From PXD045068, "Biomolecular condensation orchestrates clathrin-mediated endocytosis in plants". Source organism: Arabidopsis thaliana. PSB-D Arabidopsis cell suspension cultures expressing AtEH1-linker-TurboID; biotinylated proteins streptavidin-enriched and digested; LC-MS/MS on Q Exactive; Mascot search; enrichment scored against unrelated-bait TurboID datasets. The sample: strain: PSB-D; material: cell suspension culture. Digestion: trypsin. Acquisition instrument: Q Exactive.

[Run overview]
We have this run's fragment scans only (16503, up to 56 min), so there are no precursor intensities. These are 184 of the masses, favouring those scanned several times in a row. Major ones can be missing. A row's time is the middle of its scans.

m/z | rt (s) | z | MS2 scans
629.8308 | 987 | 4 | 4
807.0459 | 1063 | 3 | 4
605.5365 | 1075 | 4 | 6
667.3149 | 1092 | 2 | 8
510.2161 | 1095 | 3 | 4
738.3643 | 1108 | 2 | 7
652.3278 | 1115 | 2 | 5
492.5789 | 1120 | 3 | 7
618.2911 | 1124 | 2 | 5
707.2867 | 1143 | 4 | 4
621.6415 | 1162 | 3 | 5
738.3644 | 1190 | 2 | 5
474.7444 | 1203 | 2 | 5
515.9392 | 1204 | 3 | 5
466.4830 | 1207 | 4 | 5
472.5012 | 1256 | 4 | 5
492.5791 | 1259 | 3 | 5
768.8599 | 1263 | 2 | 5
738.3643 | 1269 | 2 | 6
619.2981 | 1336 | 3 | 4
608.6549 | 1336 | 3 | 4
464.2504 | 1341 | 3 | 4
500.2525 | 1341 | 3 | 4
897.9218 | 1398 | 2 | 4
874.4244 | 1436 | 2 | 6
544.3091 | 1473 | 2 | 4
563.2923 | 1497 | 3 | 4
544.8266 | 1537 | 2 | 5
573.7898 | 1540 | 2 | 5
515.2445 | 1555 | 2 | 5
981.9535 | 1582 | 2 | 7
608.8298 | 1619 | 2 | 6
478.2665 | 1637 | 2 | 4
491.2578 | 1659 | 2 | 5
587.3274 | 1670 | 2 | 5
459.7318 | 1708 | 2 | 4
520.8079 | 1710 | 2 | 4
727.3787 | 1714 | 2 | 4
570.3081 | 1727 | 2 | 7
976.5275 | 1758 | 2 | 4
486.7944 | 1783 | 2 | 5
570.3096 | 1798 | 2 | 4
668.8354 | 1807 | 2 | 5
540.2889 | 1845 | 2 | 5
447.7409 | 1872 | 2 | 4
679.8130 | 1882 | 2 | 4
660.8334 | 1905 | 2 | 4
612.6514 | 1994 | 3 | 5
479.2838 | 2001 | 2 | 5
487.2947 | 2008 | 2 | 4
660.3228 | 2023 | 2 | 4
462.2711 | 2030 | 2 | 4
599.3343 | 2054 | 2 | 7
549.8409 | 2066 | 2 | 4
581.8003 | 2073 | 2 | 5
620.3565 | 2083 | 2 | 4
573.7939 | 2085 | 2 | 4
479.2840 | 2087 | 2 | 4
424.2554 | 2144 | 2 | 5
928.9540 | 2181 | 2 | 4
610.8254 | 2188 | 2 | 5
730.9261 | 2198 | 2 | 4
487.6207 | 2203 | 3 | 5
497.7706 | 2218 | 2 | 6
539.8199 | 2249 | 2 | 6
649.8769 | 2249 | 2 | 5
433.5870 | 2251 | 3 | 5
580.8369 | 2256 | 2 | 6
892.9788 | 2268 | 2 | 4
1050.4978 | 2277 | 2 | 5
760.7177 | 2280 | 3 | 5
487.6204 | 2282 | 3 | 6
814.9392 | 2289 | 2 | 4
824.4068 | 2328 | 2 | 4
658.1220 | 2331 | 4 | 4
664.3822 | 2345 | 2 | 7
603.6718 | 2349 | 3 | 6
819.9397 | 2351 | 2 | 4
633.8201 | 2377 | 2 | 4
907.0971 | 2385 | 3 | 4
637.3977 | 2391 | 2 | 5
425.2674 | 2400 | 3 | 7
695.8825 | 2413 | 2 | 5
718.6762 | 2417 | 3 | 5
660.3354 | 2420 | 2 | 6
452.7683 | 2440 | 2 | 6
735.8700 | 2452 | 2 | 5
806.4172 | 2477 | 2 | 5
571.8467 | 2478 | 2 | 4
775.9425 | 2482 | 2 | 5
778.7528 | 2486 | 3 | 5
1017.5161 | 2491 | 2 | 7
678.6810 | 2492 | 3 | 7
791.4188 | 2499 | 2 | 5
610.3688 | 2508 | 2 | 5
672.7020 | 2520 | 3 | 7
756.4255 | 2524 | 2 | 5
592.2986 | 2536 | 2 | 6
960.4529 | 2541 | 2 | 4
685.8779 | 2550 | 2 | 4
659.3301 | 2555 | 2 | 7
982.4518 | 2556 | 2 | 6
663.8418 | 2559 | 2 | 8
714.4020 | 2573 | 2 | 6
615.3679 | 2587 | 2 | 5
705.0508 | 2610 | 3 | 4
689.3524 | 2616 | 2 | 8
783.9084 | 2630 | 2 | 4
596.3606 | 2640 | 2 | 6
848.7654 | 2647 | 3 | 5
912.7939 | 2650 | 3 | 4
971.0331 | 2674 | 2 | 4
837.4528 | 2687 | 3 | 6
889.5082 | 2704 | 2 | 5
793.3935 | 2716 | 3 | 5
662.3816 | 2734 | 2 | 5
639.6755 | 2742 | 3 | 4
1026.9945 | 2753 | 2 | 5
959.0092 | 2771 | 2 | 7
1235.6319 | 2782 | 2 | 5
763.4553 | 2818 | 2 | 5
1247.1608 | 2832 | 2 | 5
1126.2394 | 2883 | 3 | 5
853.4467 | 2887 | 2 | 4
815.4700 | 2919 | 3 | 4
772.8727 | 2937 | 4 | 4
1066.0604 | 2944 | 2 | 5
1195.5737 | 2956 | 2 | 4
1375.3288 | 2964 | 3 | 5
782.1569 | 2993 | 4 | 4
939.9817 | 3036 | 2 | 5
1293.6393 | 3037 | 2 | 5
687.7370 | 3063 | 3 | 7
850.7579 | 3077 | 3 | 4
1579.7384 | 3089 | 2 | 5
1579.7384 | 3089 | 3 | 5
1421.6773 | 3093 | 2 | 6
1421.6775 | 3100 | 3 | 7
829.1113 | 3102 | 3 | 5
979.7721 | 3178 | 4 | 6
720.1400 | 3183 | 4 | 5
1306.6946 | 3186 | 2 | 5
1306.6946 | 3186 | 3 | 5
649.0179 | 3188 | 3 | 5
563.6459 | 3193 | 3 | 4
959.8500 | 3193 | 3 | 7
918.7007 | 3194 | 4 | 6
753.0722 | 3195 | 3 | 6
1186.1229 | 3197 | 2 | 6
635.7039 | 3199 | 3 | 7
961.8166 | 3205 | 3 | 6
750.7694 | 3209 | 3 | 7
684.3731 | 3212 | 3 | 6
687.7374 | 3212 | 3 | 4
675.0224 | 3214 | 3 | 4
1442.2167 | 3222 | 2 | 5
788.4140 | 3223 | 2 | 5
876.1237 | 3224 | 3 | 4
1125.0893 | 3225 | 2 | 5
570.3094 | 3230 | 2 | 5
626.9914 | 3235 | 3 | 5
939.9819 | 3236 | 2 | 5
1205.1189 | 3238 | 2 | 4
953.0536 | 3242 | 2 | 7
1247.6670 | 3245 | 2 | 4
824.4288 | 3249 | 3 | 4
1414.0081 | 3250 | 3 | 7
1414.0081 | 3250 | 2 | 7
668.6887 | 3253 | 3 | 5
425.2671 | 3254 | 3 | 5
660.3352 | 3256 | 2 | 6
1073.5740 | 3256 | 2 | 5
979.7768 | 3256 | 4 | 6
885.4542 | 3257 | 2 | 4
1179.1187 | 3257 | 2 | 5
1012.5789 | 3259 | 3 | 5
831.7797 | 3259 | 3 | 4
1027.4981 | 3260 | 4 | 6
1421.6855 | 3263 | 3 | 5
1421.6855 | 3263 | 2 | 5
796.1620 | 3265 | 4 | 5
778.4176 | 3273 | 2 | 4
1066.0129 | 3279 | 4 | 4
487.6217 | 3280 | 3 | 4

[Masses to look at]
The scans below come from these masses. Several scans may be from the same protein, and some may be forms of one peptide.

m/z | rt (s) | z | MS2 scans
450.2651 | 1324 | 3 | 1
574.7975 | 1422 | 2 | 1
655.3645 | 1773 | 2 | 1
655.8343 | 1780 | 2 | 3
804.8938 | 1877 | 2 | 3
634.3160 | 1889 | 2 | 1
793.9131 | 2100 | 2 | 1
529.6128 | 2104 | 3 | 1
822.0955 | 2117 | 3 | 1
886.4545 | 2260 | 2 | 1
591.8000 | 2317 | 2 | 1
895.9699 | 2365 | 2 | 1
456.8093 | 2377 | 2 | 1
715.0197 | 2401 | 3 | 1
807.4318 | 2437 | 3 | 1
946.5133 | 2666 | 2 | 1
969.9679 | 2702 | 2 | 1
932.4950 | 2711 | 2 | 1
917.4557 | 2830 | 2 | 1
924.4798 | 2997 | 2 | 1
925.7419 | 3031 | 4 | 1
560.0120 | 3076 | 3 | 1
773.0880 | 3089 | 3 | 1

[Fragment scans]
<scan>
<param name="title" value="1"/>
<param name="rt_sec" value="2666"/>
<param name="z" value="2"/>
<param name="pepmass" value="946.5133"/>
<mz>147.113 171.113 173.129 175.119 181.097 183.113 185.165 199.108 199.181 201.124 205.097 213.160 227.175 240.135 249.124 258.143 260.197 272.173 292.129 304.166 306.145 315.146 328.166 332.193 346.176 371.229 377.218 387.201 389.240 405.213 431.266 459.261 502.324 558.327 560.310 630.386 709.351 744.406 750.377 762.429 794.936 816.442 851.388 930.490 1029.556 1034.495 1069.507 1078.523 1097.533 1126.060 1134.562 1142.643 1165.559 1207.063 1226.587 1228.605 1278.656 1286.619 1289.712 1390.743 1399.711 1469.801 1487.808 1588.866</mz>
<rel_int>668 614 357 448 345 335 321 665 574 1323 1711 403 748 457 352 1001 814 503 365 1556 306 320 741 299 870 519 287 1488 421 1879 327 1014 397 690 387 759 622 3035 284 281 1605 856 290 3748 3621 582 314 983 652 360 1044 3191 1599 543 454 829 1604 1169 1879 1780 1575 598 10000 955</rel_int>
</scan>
Explained peaks:
147.113	y1
260.197	y2
389.240	y3
502.324	y4
630.386	y5
816.442	y7
930.490	y8
1029.556	y9
1142.643	y10
1289.712	y11
1390.743	y12
1487.808	y13
744.406	y13²⁺
1588.866	y14
794.936	y14²⁺
205.097	b2
304.166	b3
405.213	b4
750.377	b7
371.229	y3-H2O
1469.801	y13-H2O
387.201	b4-H2O
377.218	a4
171.113	int(TP-CO)
173.129	int(VT-CO)
181.097	int(TP-H2O)
183.113	int(VT-H2O)
185.165	int(LV-CO)
199.108	int(TP)
201.124	int(VT)
213.160	int(LV)
240.135	int(GVT-H2O)
249.124	int(TF)
258.143	int(GVT)
328.166	int(PTF-H2O)
346.176	int(PTF)
459.261	int(PTFL)
558.327	int(PTFLV)
Top candidate: FGVTPTFLVNADQLEIK [confident]
From: Ferredoxin-dependent glutamate synthase 2, chloroplastic (GLU2, Q9T0P4) (or a close relative)

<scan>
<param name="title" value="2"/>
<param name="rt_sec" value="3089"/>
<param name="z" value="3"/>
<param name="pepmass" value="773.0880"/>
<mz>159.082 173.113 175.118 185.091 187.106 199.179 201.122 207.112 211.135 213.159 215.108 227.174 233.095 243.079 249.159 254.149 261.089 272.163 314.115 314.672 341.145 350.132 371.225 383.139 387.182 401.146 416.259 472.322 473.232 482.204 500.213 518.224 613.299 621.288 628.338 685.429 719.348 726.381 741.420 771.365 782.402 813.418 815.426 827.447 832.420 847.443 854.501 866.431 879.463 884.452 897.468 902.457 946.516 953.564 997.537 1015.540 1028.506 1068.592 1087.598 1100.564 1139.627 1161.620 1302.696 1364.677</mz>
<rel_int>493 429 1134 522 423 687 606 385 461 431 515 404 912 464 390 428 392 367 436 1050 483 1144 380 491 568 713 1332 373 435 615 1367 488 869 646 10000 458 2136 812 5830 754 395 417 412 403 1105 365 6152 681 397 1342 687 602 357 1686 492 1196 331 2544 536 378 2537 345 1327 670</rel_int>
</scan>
Explained peaks:
175.118	y1
416.259	y3
628.338	y5
314.672	y5²⁺
741.420	y6
854.501	y7
953.564	y8
1068.592	y9
1139.627	y10
1302.696	y11
261.089	b2
518.224	b5
902.457	b9
1015.540	b10
1364.677	b13
243.079	b2-H2O
314.115	b3-H2O
401.146	b4-H2O
500.213	b5-H2O
613.299	b6-H2O
726.381	b7-H2O
813.418	b8-H2O
884.452	b9-H2O
997.537	b10-H2O
233.095	a2
187.106	int(SV)
199.179	int(LL-CO)
201.122	int(LS)
213.159	int(VL)
227.174	int(LL)
341.145	int(PDQ)
350.132	int(YAD)
371.225	int(ASVL)
Top candidate: EMASVLLSALYADVILPDQIR [confident]
From: MA3 DOMAIN-CONTAINING TRANSLATION REGULATORY FACTOR 1 (MRF1, Q94BR1)

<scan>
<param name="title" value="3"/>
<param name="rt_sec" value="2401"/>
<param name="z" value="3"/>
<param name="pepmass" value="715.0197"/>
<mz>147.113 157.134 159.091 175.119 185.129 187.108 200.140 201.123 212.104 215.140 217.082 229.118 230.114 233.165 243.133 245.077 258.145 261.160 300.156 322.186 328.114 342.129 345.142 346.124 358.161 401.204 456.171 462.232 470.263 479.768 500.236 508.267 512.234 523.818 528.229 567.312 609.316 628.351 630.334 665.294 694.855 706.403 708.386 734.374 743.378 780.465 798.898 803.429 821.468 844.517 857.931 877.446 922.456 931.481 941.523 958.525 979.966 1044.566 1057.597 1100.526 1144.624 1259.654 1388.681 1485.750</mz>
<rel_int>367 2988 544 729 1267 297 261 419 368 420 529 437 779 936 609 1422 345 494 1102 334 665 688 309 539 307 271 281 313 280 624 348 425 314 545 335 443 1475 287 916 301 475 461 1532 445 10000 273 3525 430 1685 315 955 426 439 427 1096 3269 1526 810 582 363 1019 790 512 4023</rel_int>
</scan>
Explained peaks:
175.119	y1
322.186	y2
508.267	y3
609.316	y4
708.386	y5
821.468	y6
958.525	y7
479.768	y7²⁺
1057.597	y8
1144.624	y9
1259.654	y10
630.334	y10²⁺
1388.681	y11
694.855	y11²⁺
1485.750	y12
743.378	y12²⁺
857.931	y14²⁺
922.456	y15²⁺
979.966	y16²⁺
185.129	b2
300.156	b3
734.374	y12-H2O²⁺
798.898	y13-NH3²⁺
512.234	b5-H2O
157.134	a2
187.108	int(SV)
201.123	int(VT)
212.104	int(TQ-H2O)
217.082	int(DE-CO)
229.118	int(LD)
230.114	int(TQ)
245.077	int(DE)
328.114	int(DET-H2O)
342.129	int(PED)
346.124	int(DET)
358.161	int(LDE)
528.229	int(PEDSV)
665.294	int(PEDSVH)
159.091	immonium W
Top candidate: ALDETQPEDSVHLVTWFR [confident]
From: Receptor-like kinase TMK3 (TMK3, Q9SIT1)

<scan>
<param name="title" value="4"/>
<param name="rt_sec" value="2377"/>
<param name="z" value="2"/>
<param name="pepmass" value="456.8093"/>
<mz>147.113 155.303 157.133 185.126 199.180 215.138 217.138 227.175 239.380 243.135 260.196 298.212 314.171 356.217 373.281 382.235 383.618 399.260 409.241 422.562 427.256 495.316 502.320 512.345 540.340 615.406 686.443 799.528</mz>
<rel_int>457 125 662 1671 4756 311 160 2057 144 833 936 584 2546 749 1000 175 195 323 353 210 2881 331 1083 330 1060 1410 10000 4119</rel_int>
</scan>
Explained peaks:
147.113	y1
260.196	y2
373.281	y3
502.320	y4
615.406	y5
686.443	y6
799.528	y7
227.175	b2
298.212	b3
540.340	b5
199.180	a2
512.345	a5
157.133	int(LA-CO)
185.126	int(LA)
215.138	int(LE-CO)
243.135	int(LE)
314.171	int(ALE)
356.217	int(LEL)
427.256	int(LALE)
Top candidate: ILALELLK [confident]
From: Brefeldin A-inhibited guanine nucleotide-exchange protein 2 (BIG2, Q9LZX8)

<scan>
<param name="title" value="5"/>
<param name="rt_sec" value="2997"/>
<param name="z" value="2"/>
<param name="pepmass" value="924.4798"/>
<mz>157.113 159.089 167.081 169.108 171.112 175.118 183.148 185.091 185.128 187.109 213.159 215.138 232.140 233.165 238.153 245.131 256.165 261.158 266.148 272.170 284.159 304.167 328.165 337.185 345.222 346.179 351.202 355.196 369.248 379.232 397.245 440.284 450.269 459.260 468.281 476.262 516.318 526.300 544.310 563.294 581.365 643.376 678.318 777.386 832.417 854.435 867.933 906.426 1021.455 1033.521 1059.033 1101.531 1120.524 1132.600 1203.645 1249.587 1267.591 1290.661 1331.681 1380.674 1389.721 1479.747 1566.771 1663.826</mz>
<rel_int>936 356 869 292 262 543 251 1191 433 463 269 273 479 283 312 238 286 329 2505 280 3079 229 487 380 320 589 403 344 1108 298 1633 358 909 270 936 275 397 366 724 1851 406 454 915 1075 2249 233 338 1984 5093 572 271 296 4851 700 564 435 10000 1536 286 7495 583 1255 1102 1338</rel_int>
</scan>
Explained peaks:
175.118	y1
232.140	y2
345.222	y3
476.262	y4
563.294	y5
678.318	y6
777.386	y7
906.426	y8
1021.455	y9
1120.524	y10
1267.591	y11
1380.674	y12
1479.747	y13
1566.771	y14
1663.826	y15
832.417	y15²⁺
867.933	y16²⁺
185.128	b2
468.281	b5
581.365	b6
1249.587	y11-H2O
351.202	b4-H2O
450.269	b5-H2O
440.284	a5
167.081	int(PS-H2O)
171.112	int(LG)
185.091	int(PS)
213.159	int(VI)
233.165	int(IF-CO)
245.131	int(ML)
261.158	int(IF)
266.148	int(PSV-H2O)
284.159	int(PSV)
355.196	int(APSV)
397.245	int(PSVI)
544.310	int(PSVIF)
643.376	int(PSVIFV)
Top candidate: IAPSVIFVDEVDSMLGR [confident]
From: AAA+ ATPase domain-containing protein (At4g02480, A0A178UYB6)

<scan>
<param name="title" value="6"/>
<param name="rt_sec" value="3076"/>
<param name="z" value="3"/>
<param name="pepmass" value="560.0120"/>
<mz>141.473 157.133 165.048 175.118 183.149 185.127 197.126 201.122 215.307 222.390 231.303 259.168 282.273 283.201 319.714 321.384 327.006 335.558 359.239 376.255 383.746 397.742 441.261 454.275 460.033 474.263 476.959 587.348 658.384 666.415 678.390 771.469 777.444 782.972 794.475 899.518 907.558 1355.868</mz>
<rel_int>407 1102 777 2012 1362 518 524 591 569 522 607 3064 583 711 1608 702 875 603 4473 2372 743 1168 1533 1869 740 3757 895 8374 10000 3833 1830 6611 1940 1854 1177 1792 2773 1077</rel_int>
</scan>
Explained peaks:
175.118	y1
359.239	y3
474.263	y4
587.348	y5
658.384	y6
771.469	y7
899.518	y8
782.972	y14²⁺
666.415	b6
907.558	b8
441.261	y8-H2O²⁺
183.149	a2
157.133	int(LA-CO)
185.127	int(LA)
Top candidate: LPIKDVIQLALDLAR [confident]
From: hypothetical protein (AT9943_LOCUS14375, A0A7G2EX61)

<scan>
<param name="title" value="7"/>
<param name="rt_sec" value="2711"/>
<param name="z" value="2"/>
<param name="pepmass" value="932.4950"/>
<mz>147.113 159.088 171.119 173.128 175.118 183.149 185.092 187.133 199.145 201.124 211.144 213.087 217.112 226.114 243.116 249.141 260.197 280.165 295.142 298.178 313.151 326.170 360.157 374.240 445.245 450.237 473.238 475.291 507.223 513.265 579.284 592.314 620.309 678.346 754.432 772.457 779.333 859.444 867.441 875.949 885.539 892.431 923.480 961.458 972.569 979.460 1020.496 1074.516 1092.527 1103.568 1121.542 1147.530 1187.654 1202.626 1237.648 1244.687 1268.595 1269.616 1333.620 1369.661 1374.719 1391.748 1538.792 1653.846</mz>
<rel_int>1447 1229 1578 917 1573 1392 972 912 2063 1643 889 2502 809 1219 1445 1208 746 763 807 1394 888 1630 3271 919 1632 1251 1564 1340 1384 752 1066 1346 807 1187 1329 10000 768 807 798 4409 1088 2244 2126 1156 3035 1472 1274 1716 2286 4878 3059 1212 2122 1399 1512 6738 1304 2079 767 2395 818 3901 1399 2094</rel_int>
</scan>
Explained peaks:
147.113	y1
260.197	y2
374.240	y3
475.291	y4
772.457	y7
885.539	y8
972.569	y9
1187.654	y11
1244.687	y12
1391.748	y13
1653.846	y15
875.949	y16²⁺
211.144	b2
326.170	b3
473.238	b4
620.309	b5
892.431	b8
979.460	b9
1092.527	b10
1374.719	y13-NH3
867.441	y16-NH3²⁺
1074.516	b10-H2O
183.149	a2
298.178	a3
445.245	a4
592.314	a5
923.480	prec-H2O²⁺
173.128	int(SL-CO)
185.092	int(PS)
201.124	int(SL)
213.087	int(PD)
295.142	int(FF)
360.157	int(PDF)
507.223	int(PDFF)
513.265	int(PSLTN)
Top candidate: IPDFFGSQSLPSLTNLK [confident]
From: Receptor-like kinase TMK3 (TMK3, Q9SIT1)

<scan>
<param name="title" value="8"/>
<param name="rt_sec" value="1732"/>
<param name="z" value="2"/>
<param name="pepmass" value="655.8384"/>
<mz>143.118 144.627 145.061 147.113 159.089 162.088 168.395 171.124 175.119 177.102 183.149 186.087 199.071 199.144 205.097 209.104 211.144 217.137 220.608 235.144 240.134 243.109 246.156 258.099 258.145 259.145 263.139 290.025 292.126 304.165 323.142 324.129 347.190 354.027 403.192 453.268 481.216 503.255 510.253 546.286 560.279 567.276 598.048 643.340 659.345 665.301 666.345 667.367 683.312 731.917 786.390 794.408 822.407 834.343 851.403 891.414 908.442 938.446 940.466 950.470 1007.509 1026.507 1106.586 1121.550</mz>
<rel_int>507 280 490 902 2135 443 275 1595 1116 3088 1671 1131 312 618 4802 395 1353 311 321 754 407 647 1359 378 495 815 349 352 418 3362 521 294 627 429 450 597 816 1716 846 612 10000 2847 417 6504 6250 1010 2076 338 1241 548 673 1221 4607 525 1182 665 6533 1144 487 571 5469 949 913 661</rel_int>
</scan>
Explained peaks:
147.113	y1
347.190	y3
510.253	y4
567.276	y5
666.345	y6
794.408	y7
908.442	y8
1007.509	y9
1106.586	y10
205.097	b2
304.165	b3
258.145	y2-H2O
891.414	y8-NH3
177.102	a2
292.126	int(GYA)
Top candidate: GFVVNQVGYAEK [confident]
From: Sorting nexin 2A (SNX2A, Q8L5Z7)
Looks chimeric with: NAHSATTWSGQYVGGAEAR (3+, m/z 654.97): y1 175.119, b2 186.087, y2 246.156, b5 481.216, y5 503.255, y6 560.279, y7 659.345, b7 683.312, y8 822.407, y9 950.470

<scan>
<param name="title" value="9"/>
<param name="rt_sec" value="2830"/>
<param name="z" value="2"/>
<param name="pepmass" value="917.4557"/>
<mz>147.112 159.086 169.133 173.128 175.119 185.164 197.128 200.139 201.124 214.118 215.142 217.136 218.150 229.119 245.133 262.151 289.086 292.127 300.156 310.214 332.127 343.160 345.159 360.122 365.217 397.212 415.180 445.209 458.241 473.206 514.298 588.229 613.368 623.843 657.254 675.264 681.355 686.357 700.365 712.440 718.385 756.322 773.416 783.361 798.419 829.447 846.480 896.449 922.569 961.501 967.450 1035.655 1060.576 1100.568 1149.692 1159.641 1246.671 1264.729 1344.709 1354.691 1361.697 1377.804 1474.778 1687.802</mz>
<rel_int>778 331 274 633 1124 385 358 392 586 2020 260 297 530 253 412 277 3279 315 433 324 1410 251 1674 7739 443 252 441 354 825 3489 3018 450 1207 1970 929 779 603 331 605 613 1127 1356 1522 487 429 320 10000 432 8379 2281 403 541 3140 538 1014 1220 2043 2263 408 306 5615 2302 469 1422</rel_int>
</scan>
Explained peaks:
147.112	y1
218.150	y2
365.217	y3
846.480	y7
961.501	y8
1060.576	y9
1159.641	y10
1246.671	y11
623.843	y11²⁺
1361.697	y12
681.355	y12²⁺
1474.778	y13
773.416	y14²⁺
289.086	b2
360.122	b3
473.206	b4
588.229	b5
675.264	b6
1687.802	b15
200.139	y2-H2O
201.124	y2-NH3
829.447	y7-NH3
657.254	b6-H2O
756.322	b7-H2O
332.127	a3
445.209	a4
229.119	int(ID)
300.156	int(DAI)
415.180	int(DAID)
Top candidate: [Acetyl]-MDAIDSVVDPLRDFAK [confident]
From: Protein transport protein Sec61 subunit gamma-1 (SEC61G1, P0DI74)
Looks chimeric with: VNMILDNLPLVVPIER (2+, m/z 918.03): y1 175.119, b2 214.118, b3 345.159, b4 458.241, y4 514.298, y5 613.368, b6 686.357, y8 922.569, y9 1035.655, y10 1149.692, y11 1264.729, y12 1377.804

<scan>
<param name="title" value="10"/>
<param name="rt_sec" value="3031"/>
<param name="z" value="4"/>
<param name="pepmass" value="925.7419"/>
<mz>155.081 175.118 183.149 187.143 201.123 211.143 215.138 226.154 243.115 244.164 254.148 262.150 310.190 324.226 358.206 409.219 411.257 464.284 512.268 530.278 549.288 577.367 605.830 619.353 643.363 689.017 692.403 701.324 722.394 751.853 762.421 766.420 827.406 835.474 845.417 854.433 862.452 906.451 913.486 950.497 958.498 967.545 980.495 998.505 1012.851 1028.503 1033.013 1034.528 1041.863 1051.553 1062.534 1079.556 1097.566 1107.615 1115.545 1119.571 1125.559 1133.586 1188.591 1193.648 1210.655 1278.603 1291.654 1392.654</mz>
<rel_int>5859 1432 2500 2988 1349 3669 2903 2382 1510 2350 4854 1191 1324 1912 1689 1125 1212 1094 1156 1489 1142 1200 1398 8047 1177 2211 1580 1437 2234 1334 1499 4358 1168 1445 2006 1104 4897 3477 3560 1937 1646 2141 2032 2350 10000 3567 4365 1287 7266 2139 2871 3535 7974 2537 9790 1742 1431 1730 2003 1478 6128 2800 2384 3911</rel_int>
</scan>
Explained peaks:
244.164	y2
358.206	y3
722.394	y6
835.474	y7
950.497	y8
1097.566	y9
549.288	y9²⁺
1210.655	y10
605.830	y10²⁺
980.495	y25³⁺
1012.851	y26³⁺
1041.863	y27³⁺
1079.556	y28³⁺
862.452	y30⁴⁺
155.081	b2
254.148	b3
464.284	b5
577.367	b6
854.433	b16²⁺
1033.013	b19²⁺
689.017	b19³⁺
226.154	a3
183.149	int(PL-CO)
201.123	int(IS)
211.143	int(PL)
324.226	int(PLI)
411.257	int(PLIS)
Top candidate: PGVPLISPPPHHDIYSIEDLAQLIFDLHQVNPK [probable]
From: Ferredoxin-dependent glutamate synthase 2, chloroplastic (GLU2, Q9T0P4)

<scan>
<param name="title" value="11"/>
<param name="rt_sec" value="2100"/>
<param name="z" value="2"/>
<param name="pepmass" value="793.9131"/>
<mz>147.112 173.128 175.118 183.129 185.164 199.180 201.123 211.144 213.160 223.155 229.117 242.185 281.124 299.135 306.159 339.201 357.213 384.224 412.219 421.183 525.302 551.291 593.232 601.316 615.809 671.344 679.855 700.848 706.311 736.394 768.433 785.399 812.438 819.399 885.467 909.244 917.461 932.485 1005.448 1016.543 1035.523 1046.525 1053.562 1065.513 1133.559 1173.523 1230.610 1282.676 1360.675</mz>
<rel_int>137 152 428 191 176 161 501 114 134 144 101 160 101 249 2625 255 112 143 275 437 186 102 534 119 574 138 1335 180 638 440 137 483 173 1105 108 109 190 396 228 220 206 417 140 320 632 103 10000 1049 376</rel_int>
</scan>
Explained peaks:
175.118	y1
306.159	y2
421.183	y3
593.232	y5
706.311	y6
819.399	y7
932.485	y8
1046.525	y9
1133.559	y10
1230.610	y11
615.809	y11²⁺
679.855	y12²⁺
736.394	y13²⁺
229.117	b2
357.213	b3
671.344	y12-NH3²⁺
339.201	b3-H2O
201.123	a2
785.399	prec-NH3²⁺
242.185	int(LK)
281.124	int(PSN-H2O)
299.135	int(PSN)
412.219	int(PSNI)
525.302	int(PSNIL)
Top candidate: DLKPSNILLGDDMR [confident]
From: Receptor-like kinase TMK3 (TMK3, Q9SIT1) (or a close relative)

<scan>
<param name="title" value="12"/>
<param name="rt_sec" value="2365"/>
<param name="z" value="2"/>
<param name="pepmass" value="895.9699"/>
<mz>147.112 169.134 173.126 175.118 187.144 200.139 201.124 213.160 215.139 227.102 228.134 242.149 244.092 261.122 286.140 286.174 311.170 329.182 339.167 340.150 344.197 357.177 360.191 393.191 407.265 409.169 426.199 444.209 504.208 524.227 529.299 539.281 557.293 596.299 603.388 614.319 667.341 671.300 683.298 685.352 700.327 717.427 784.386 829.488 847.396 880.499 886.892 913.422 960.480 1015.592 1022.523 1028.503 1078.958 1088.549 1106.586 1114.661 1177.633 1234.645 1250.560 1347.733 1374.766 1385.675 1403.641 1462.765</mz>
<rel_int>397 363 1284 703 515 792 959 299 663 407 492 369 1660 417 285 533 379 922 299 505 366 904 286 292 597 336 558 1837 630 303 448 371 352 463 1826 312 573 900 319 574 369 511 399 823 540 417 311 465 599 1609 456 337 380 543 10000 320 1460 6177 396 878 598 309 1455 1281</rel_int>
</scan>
Explained peaks:
147.112	y1
407.265	y3
603.388	y5
717.427	y6
880.499	y7
1106.586	y9
1177.633	y10
1234.645	y11
1347.733	y12
1462.765	y13
201.124	b2
329.182	b3
444.209	b4
557.293	b5
614.319	b6
685.352	b7
311.170	b3-H2O
426.199	b4-H2O
539.281	b5-H2O
596.299	b6-H2O
667.341	b7-H2O
173.126	a2
529.299	a5
227.102	int(PE)
242.149	int(LQ)
244.092	int(QD)
286.140	int(DLG)
344.197	int(PVF)
357.177	int(LQD)
504.208	int(PEYN)
700.327	int(PEYNPV)
Top candidate: SLQDLGAPEYNPVFLK [confident]
From: MA3 DOMAIN-CONTAINING TRANSLATION REGULATORY FACTOR 1 (MRF1, Q94BR1)

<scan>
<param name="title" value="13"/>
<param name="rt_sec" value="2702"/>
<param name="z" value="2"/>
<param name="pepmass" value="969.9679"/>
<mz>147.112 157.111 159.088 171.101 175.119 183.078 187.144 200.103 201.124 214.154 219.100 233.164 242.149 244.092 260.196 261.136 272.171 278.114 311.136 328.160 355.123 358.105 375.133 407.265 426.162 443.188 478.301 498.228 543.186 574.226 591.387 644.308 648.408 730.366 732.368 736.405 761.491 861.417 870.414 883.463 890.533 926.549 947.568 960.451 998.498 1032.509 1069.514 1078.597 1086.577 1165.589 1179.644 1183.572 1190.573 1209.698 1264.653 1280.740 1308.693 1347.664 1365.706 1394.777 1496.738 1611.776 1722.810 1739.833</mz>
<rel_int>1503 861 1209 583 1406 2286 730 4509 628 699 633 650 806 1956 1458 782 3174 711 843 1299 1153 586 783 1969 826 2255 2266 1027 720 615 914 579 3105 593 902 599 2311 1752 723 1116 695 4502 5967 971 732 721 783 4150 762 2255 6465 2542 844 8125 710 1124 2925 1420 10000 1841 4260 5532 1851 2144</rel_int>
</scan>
Explained peaks:
147.112	y1
260.196	y2
407.265	y3
478.301	y4
591.387	y5
648.408	y6
761.491	y7
890.533	y8
1078.597	y10
1179.644	y11
1308.693	y12
1365.706	y13
1496.738	y14
1611.776	y15
1739.833	y16
870.414	y16²⁺
200.103	b2
328.160	b3
443.188	b4
574.226	b5
1722.810	y16-NH3
861.417	y16-H2O²⁺
183.078	b2-NH3
311.136	b3-NH3
426.162	b4-NH3
242.149	int(GLA)
244.092	int(QD)
375.133	int(QDM)
Top candidate: AQQDMGETMGELGLAFIK [confident]
From: Sorting nexin 2A (SNX2A, Q8L5Z7) (or a close relative)

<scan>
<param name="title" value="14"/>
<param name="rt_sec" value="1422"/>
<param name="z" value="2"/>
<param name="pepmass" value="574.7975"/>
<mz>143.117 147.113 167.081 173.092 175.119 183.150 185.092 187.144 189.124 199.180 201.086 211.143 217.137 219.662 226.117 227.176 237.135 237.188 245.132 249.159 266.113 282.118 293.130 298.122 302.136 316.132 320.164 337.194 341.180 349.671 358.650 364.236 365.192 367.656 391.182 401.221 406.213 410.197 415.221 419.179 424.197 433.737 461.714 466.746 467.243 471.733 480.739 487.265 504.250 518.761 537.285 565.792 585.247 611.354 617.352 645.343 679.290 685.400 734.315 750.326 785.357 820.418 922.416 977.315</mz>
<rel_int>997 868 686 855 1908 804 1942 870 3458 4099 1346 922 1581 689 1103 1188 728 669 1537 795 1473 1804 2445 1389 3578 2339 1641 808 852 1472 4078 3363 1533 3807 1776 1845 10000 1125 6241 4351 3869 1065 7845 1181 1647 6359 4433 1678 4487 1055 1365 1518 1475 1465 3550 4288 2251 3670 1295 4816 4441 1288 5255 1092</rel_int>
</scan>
Explained peaks:
189.124	y2
320.164	y3
504.250	y5
349.671	y7²⁺
785.357	y8
922.416	y9
461.714	y9²⁺
227.176	b2
364.236	b3
645.343	b6
415.221	b8²⁺
480.739	b9²⁺
537.285	b10²⁺
406.213	b8-H2O²⁺
471.733	b9-H2O²⁺
199.180	a2
617.352	a6
565.792	prec-H2O²⁺
167.081	int(PS-H2O)
185.092	int(PS)
217.137	int(ML-CO)
245.132	int(ML)
282.118	int(HSG)
298.122	int(PSM-H2O)
316.132	int(PSM)
419.179	int(HSGH)
Top candidate: ILHSGHPSMLG [confident]
From: Autophagy-related protein 101 (ATG101, F4K265)

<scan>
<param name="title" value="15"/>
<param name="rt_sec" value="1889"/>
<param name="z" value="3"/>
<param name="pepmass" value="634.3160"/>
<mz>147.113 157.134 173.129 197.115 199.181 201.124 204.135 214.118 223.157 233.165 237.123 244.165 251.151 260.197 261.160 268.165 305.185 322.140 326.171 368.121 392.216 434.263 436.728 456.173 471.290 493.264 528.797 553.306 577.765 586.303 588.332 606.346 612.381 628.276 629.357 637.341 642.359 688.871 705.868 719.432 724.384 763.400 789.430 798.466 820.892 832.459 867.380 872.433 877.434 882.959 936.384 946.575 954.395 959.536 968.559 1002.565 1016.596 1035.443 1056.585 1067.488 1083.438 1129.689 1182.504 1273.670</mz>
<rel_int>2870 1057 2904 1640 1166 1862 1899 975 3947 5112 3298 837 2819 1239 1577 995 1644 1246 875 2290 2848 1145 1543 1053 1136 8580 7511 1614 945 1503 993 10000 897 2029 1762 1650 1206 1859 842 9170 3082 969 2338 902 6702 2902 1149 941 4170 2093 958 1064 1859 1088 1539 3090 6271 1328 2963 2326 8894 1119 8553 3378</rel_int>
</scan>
Explained peaks:
147.113	y1
204.135	y2
305.185	y3
392.216	y4
493.264	y5
606.346	y6
719.432	y7
1273.670	y13
637.341	y13²⁺
705.868	y14²⁺
820.892	y16²⁺
877.434	y17²⁺
261.160	b2
628.276	b5
954.395	b9
1083.438	b10
1182.504	b11
588.332	y6-H2O
936.384	b9-H2O
233.165	a2
368.121	int(DDH)
456.173	int(PGGDE)
Top candidate: FLDDHPGGDEVILTSTGK [confident]
From: Cytochrome B5 isoform D (CYTB5-D, Q9ZWT2)

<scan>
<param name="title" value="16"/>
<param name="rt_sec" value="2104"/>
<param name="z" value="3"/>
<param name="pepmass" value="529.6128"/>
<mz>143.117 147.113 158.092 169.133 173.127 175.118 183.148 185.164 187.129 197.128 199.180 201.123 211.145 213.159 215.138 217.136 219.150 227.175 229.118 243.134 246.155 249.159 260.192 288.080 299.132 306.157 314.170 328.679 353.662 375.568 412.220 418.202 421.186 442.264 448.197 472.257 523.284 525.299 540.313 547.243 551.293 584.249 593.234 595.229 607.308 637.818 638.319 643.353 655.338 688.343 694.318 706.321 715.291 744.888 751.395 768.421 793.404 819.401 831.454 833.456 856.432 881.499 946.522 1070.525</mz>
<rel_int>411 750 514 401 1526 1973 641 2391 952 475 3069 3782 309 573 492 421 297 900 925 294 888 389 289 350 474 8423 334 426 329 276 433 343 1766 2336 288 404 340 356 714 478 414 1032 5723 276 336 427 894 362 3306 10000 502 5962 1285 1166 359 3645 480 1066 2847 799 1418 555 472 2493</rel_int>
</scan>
The same neutral mass as scan 11, in a different charge state and at about the same time. The peaks in common include that scan's b2, y1, y2, y3, y5, y6 and y7.
Explained peaks:
175.118	y1
306.157	y2
421.186	y3
593.234	y5
706.321	y6
353.662	y6²⁺
819.401	y7
229.118	b2
655.338	b6
768.421	b7
881.499	b8
158.092	y1-NH3
523.284	b5-H2O
638.319	b6-NH3
751.395	b7-NH3
201.123	a2
199.180	int(IL-CO)
227.175	int(IL)
288.080	int(GDD)
299.132	int(PSN)
412.220	int(PSNI)
525.299	int(PSNIL)
Top candidate: DLKPSNILLGDDMR [confident]
From: Receptor-like kinase TMK3 (TMK3, Q9SIT1) (or a close relative)

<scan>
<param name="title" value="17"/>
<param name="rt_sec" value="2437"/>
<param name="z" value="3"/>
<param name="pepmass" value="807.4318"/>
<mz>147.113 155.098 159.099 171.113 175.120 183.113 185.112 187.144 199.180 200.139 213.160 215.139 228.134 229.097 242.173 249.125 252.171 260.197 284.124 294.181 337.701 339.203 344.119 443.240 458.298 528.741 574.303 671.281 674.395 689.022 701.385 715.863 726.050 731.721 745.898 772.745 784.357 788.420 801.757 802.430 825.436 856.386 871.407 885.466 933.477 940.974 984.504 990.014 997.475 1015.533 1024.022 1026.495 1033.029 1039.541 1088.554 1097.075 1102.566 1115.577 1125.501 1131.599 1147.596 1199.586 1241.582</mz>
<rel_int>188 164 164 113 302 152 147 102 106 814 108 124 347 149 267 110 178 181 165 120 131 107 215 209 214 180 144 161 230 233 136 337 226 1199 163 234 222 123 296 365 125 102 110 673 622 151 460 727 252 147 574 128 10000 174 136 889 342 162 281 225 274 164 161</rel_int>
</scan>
Explained peaks:
175.120	y1
674.395	y5
337.701	y5²⁺
745.898	y13²⁺
802.430	y14²⁺
940.974	y16²⁺
984.504	y17²⁺
1033.029	y18²⁺
689.022	y18³⁺
1097.075	y19²⁺
731.721	y19³⁺
228.134	b2
701.385	b13²⁺
1115.577	y9-NH3
1024.022	y18-H2O²⁺
1088.554	y19-NH3²⁺
339.203	b3-NH3
200.139	a2
801.757	prec-NH3³⁺
187.144	int(TL-CO)
215.139	int(TL)
Top candidate: NLKPSNYLSSAILETDETLRR [probable]
From: Ferredoxin-dependent glutamate synthase 2, chloroplastic (GLU2, Q9T0P4)

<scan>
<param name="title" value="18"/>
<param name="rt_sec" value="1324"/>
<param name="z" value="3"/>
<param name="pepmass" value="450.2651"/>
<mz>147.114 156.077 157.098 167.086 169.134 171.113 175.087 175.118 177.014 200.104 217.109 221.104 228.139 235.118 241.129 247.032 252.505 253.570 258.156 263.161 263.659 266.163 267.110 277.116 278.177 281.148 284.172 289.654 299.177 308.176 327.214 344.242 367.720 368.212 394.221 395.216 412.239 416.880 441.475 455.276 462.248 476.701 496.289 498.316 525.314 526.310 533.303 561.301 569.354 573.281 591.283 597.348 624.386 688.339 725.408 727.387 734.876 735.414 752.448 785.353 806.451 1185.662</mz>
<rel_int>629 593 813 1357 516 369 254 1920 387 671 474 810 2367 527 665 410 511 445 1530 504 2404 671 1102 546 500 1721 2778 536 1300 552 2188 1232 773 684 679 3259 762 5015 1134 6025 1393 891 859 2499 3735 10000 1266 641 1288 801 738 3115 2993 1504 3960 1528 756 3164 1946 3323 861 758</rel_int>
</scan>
Explained peaks:
147.114	y1
284.172	y2
525.314	y4
263.161	y4²⁺
624.386	y5
752.448	y6
412.239	y7²⁺
327.214	b3
455.276	b4
228.139	b4²⁺
526.310	b5
263.659	b5²⁺
597.348	b6
299.177	b6²⁺
725.408	b7
266.163	y2-H2O
394.221	y3-H2O
735.414	y6-NH3
368.212	y6-NH3²⁺
806.451	b8-H2O
1185.662	b11-NH3
498.316	a5
569.354	a6
171.113	int(AV)
200.104	int(QA)
Top candidate: RAVQAAQVLQHK [confident]
From: AAA+ ATPase domain-containing protein (At4g02480, A0A178UYB6)

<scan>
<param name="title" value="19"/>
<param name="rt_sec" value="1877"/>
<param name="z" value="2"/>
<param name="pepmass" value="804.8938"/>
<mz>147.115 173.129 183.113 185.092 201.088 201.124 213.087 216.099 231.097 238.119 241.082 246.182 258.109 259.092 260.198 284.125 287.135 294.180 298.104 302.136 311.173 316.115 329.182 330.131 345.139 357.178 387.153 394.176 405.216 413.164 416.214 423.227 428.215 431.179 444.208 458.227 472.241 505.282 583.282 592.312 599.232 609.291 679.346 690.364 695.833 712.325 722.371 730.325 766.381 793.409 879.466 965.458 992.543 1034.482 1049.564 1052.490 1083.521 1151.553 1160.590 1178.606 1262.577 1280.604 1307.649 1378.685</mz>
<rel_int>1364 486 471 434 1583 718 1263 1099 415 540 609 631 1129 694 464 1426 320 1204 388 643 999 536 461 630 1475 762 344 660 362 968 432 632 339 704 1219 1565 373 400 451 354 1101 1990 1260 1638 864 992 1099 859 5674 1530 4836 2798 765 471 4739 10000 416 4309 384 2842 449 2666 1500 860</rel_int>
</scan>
Explained peaks:
147.115	y1
246.182	y2
505.282	y4
592.312	y5
679.346	y6
766.381	y7
879.466	y8
992.543	y9
1049.564	y10
1178.606	y11
1307.649	y12
1378.685	y13
231.097	b2
302.136	b3
431.179	b4
730.325	b7
1160.590	y11-H2O
213.087	b2-H2O
284.125	b3-H2O
413.164	b4-H2O
599.232	b6-H2O
712.325	b7-H2O
201.088	int(AE)
216.099	int(SQ)
241.082	int(EE-H2O)
259.092	int(EE)
298.104	int(EEG-H2O)
316.115	int(EEG)
330.131	int(AEE)
387.153	int(AEEG)
Top candidate: ETAEEGLISSSQMVK [confident]
From: MA3 DOMAIN-CONTAINING TRANSLATION REGULATORY FACTOR 1 (MRF1, Q94BR1)
Looks chimeric with: ISQEVSGDALGEEFK (2+, m/z 804.89): b2 201.124, y2 294.180, b3 329.182, y3 423.227, b4 458.227, y5 609.291, y6 722.371, y7 793.409, y9 965.458, y10 1052.490, y11 1151.553, y12 1280.604

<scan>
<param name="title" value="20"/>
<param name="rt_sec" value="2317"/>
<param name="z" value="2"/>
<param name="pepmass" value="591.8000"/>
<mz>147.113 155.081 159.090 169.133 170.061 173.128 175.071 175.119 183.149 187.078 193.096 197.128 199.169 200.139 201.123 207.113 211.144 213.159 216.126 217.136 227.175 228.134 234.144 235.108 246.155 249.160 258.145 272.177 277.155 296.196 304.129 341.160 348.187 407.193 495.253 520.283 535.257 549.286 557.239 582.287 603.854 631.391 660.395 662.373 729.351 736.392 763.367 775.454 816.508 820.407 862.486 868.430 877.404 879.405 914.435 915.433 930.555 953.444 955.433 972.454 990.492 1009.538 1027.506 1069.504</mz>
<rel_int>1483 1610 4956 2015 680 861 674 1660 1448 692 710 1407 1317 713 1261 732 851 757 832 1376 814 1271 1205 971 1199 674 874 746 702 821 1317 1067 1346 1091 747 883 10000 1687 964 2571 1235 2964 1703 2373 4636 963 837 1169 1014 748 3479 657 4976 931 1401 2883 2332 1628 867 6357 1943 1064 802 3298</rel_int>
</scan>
Explained peaks:
147.113	y1
234.144	y2
348.187	y3
495.253	y4
582.287	y5
729.351	y6
915.433	y7
972.454	y8
1069.504	y9
535.257	y9²⁺
211.144	b2
955.433	y8-NH3
183.149	a2
341.160	int(PGW)
159.090	immonium W
Top candidate: IPGWFSFNSK [confident]
From: hypothetical protein (AT9943_LOCUS14375, A0A7G2EX61)
Looks chimeric with: SSFSLLSDLSK (2+, m/z 592.31): b2 175.071, y5 549.286, y6 662.373, y7 775.454, y8 862.486

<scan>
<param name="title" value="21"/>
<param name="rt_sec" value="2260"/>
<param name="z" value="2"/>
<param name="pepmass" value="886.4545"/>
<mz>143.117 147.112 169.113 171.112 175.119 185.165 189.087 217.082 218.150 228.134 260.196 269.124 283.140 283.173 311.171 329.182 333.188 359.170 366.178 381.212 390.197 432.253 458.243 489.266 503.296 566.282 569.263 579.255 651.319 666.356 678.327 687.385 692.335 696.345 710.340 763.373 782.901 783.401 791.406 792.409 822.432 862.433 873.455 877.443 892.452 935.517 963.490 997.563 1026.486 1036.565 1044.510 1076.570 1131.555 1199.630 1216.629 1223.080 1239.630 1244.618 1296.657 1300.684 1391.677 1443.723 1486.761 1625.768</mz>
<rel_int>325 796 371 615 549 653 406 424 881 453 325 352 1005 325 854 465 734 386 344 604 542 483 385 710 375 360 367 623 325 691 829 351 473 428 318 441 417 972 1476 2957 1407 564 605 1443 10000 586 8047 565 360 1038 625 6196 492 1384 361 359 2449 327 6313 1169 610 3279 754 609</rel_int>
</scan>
Explained peaks:
175.119	y1
333.188	y3
432.253	y4
503.296	y5
666.356	y6
892.452	y8
963.490	y9
1076.570	y10
1239.630	y11
1296.657	y12
1443.723	y13
171.112	b2
228.134	b3
329.182	b4
311.171	b4-H2O
458.243	b5-H2O
678.327	b7-H2O
791.406	b8-H2O
143.117	a2
877.443	prec-H2O²⁺
Top candidate: VAGTFGYLAPEYAVTGR [confident]
From: Receptor-like kinase TMK3 (TMK3, Q9SIT1)
Looks chimeric with: TSPGQTYTLSFVVGDAK (2+, m/z 885.95): y1 147.112, b2 189.087, y2 218.150, y4 390.197, y5 489.266, y8 822.432, y9 935.517, y10 1036.565, y11 1199.630, y12 1300.684

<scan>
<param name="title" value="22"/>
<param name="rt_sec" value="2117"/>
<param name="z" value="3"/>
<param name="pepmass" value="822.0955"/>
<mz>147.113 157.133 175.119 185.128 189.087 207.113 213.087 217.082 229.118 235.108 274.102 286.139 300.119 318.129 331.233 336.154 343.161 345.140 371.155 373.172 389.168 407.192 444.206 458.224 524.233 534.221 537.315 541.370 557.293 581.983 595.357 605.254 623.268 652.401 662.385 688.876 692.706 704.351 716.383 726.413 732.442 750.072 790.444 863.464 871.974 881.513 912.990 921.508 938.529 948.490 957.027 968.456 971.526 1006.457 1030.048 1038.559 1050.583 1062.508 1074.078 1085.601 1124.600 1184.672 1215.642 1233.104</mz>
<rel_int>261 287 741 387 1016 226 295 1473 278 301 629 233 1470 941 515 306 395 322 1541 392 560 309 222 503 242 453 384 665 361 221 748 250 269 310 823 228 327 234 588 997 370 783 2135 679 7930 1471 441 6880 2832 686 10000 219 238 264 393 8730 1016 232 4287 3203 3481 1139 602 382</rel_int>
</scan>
Explained peaks:
175.119	y1
732.442	y6
537.315	y9²⁺
662.385	y11²⁺
726.413	y12²⁺
790.444	y13²⁺
871.974	y14²⁺
921.508	y15²⁺
957.027	y16²⁺
1038.559	y17²⁺
1074.078	y18²⁺
716.383	y18³⁺
1124.600	y19²⁺
750.072	y19³⁺
217.082	b2
318.129	b3
389.168	b4
623.268	b6
863.464	y14-NH3²⁺
912.990	y15-NH3²⁺
1030.048	y17-NH3²⁺
300.119	b3-H2O
371.155	b4-H2O
534.221	b5-H2O
605.254	b6-H2O
189.087	a2
157.133	int(LA-CO)
185.128	int(LA)
207.113	int(AY-CO)
235.108	int(AY)
336.154	int(TAY)
407.192	int(TAYA)
Top candidate: SETAYAVYQQHLANRPITVFR [confident]
From: Ferredoxin-dependent glutamate synthase 2, chloroplastic (GLU2, Q9T0P4)

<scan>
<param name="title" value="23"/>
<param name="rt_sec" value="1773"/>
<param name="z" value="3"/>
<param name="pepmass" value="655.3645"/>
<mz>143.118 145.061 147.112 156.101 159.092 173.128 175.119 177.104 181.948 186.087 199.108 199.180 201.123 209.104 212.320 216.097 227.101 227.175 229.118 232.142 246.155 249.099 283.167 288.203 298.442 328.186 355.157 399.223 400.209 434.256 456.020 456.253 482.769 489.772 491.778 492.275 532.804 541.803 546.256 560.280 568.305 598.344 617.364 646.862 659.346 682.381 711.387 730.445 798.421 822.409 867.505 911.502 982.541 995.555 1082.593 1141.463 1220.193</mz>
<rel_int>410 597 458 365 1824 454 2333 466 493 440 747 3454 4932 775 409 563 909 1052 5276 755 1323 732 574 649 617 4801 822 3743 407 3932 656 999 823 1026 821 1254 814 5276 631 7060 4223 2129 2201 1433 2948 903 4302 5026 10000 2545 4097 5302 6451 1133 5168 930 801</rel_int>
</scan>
Explained peaks: none made
Top candidate: no peptide assigned

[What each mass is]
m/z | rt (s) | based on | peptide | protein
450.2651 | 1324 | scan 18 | RAVQAAQVLQHK | AAA+ ATPase domain-containing protein (A0A178UYB6)
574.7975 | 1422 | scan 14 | ILHSGHPSMLG | ATG101
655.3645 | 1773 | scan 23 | unknown | -
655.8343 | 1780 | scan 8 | GFVVNQVGYAEK | SNX2A
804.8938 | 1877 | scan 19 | ETAEEGLISSSQMVK | MRF1
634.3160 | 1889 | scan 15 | FLDDHPGGDEVILTSTGK | CYTB5-D
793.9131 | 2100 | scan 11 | DLKPSNILLGDDMR | TMK3 (or a close relative)
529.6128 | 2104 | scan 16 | DLKPSNILLGDDMR | TMK3 (or a close relative)
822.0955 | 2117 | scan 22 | SETAYAVYQQHLANRPITVFR | GLU2
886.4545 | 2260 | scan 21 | VAGTFGYLAPEYAVTGR | TMK3
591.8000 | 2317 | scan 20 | IPGWFSFNSK | hypothetical protein (A0A7G2EX61)
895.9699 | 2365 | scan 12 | SLQDLGAPEYNPVFLK | MRF1
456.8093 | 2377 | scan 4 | ILALELLK | BIG2
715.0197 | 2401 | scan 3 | ALDETQPEDSVHLVTWFR | TMK3
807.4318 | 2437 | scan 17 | NLKPSNYLSSAILETDETLRR | GLU2
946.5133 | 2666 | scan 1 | FGVTPTFLVNADQLEIK | GLU2 (or a close relative)
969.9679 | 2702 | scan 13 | AQQDMGETMGELGLAFIK | SNX2A (or a close relative)
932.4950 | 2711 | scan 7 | IPDFFGSQSLPSLTNLK | TMK3
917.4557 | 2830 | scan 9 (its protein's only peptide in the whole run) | [Acetyl]-MDAIDSVVDPLRDFAK | SEC61G1 (rests on one peptide)
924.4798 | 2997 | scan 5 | IAPSVIFVDEVDSMLGR | AAA+ ATPase domain-containing protein (A0A178UYB6)
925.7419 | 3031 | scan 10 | PGVPLISPPPHHDIYSIEDLAQLIFDLHQVNPK | GLU2
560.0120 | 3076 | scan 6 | LPIKDVIQLALDLAR | hypothetical protein (A0A7G2EX61)
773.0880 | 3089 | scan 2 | EMASVLLSALYADVILPDQIR | MRF1

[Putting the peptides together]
- Scans 1, 10, 17 and 22: 4 peptides of Ferredoxin-dependent glutamate synthase 2, chloroplastic (GLU2, Q9T0P4). These scans cover residues 537-557, 926-946, 1052-1068 and 1098-1130 of its 1629 residues. 1 of the peptides could also come from a close relative.
- Scans 2, 12 and 19: 3 peptides of MA3 DOMAIN-CONTAINING TRANSLATION REGULATORY FACTOR 1 (MRF1, Q94BR1). These scans cover residues 176-196, 347-361 and 444-459 of its 702 residues.
- Scans 3, 7, 11, 16 and 21: 4 peptides of Receptor-like kinase TMK3 (TMK3, Q9SIT1). These scans cover residues 177-193, 714-727, 750-766 and 789-806 of its 943 residues. 1 of the peptides could also come from a close relative.
- Scans 5 and 18: 2 peptides of AAA+ ATPase domain-containing protein (At4g02480, A0A178UYB6). These scans cover residues 565-576 and 1056-1072 of its 1265 residues.
- Scans 6 and 20: 2 peptides of hypothetical protein (AT9943_LOCUS14375, A0A7G2EX61). These scans cover residues 205-219 and 620-629 of its 748 residues.
- Scans 8 and 13: 2 peptides of Sorting nexin 2A (SNX2A, Q8L5Z7). These scans cover residues 380-397 and 554-565 of its 587 residues. 1 of the peptides could also come from a close relative.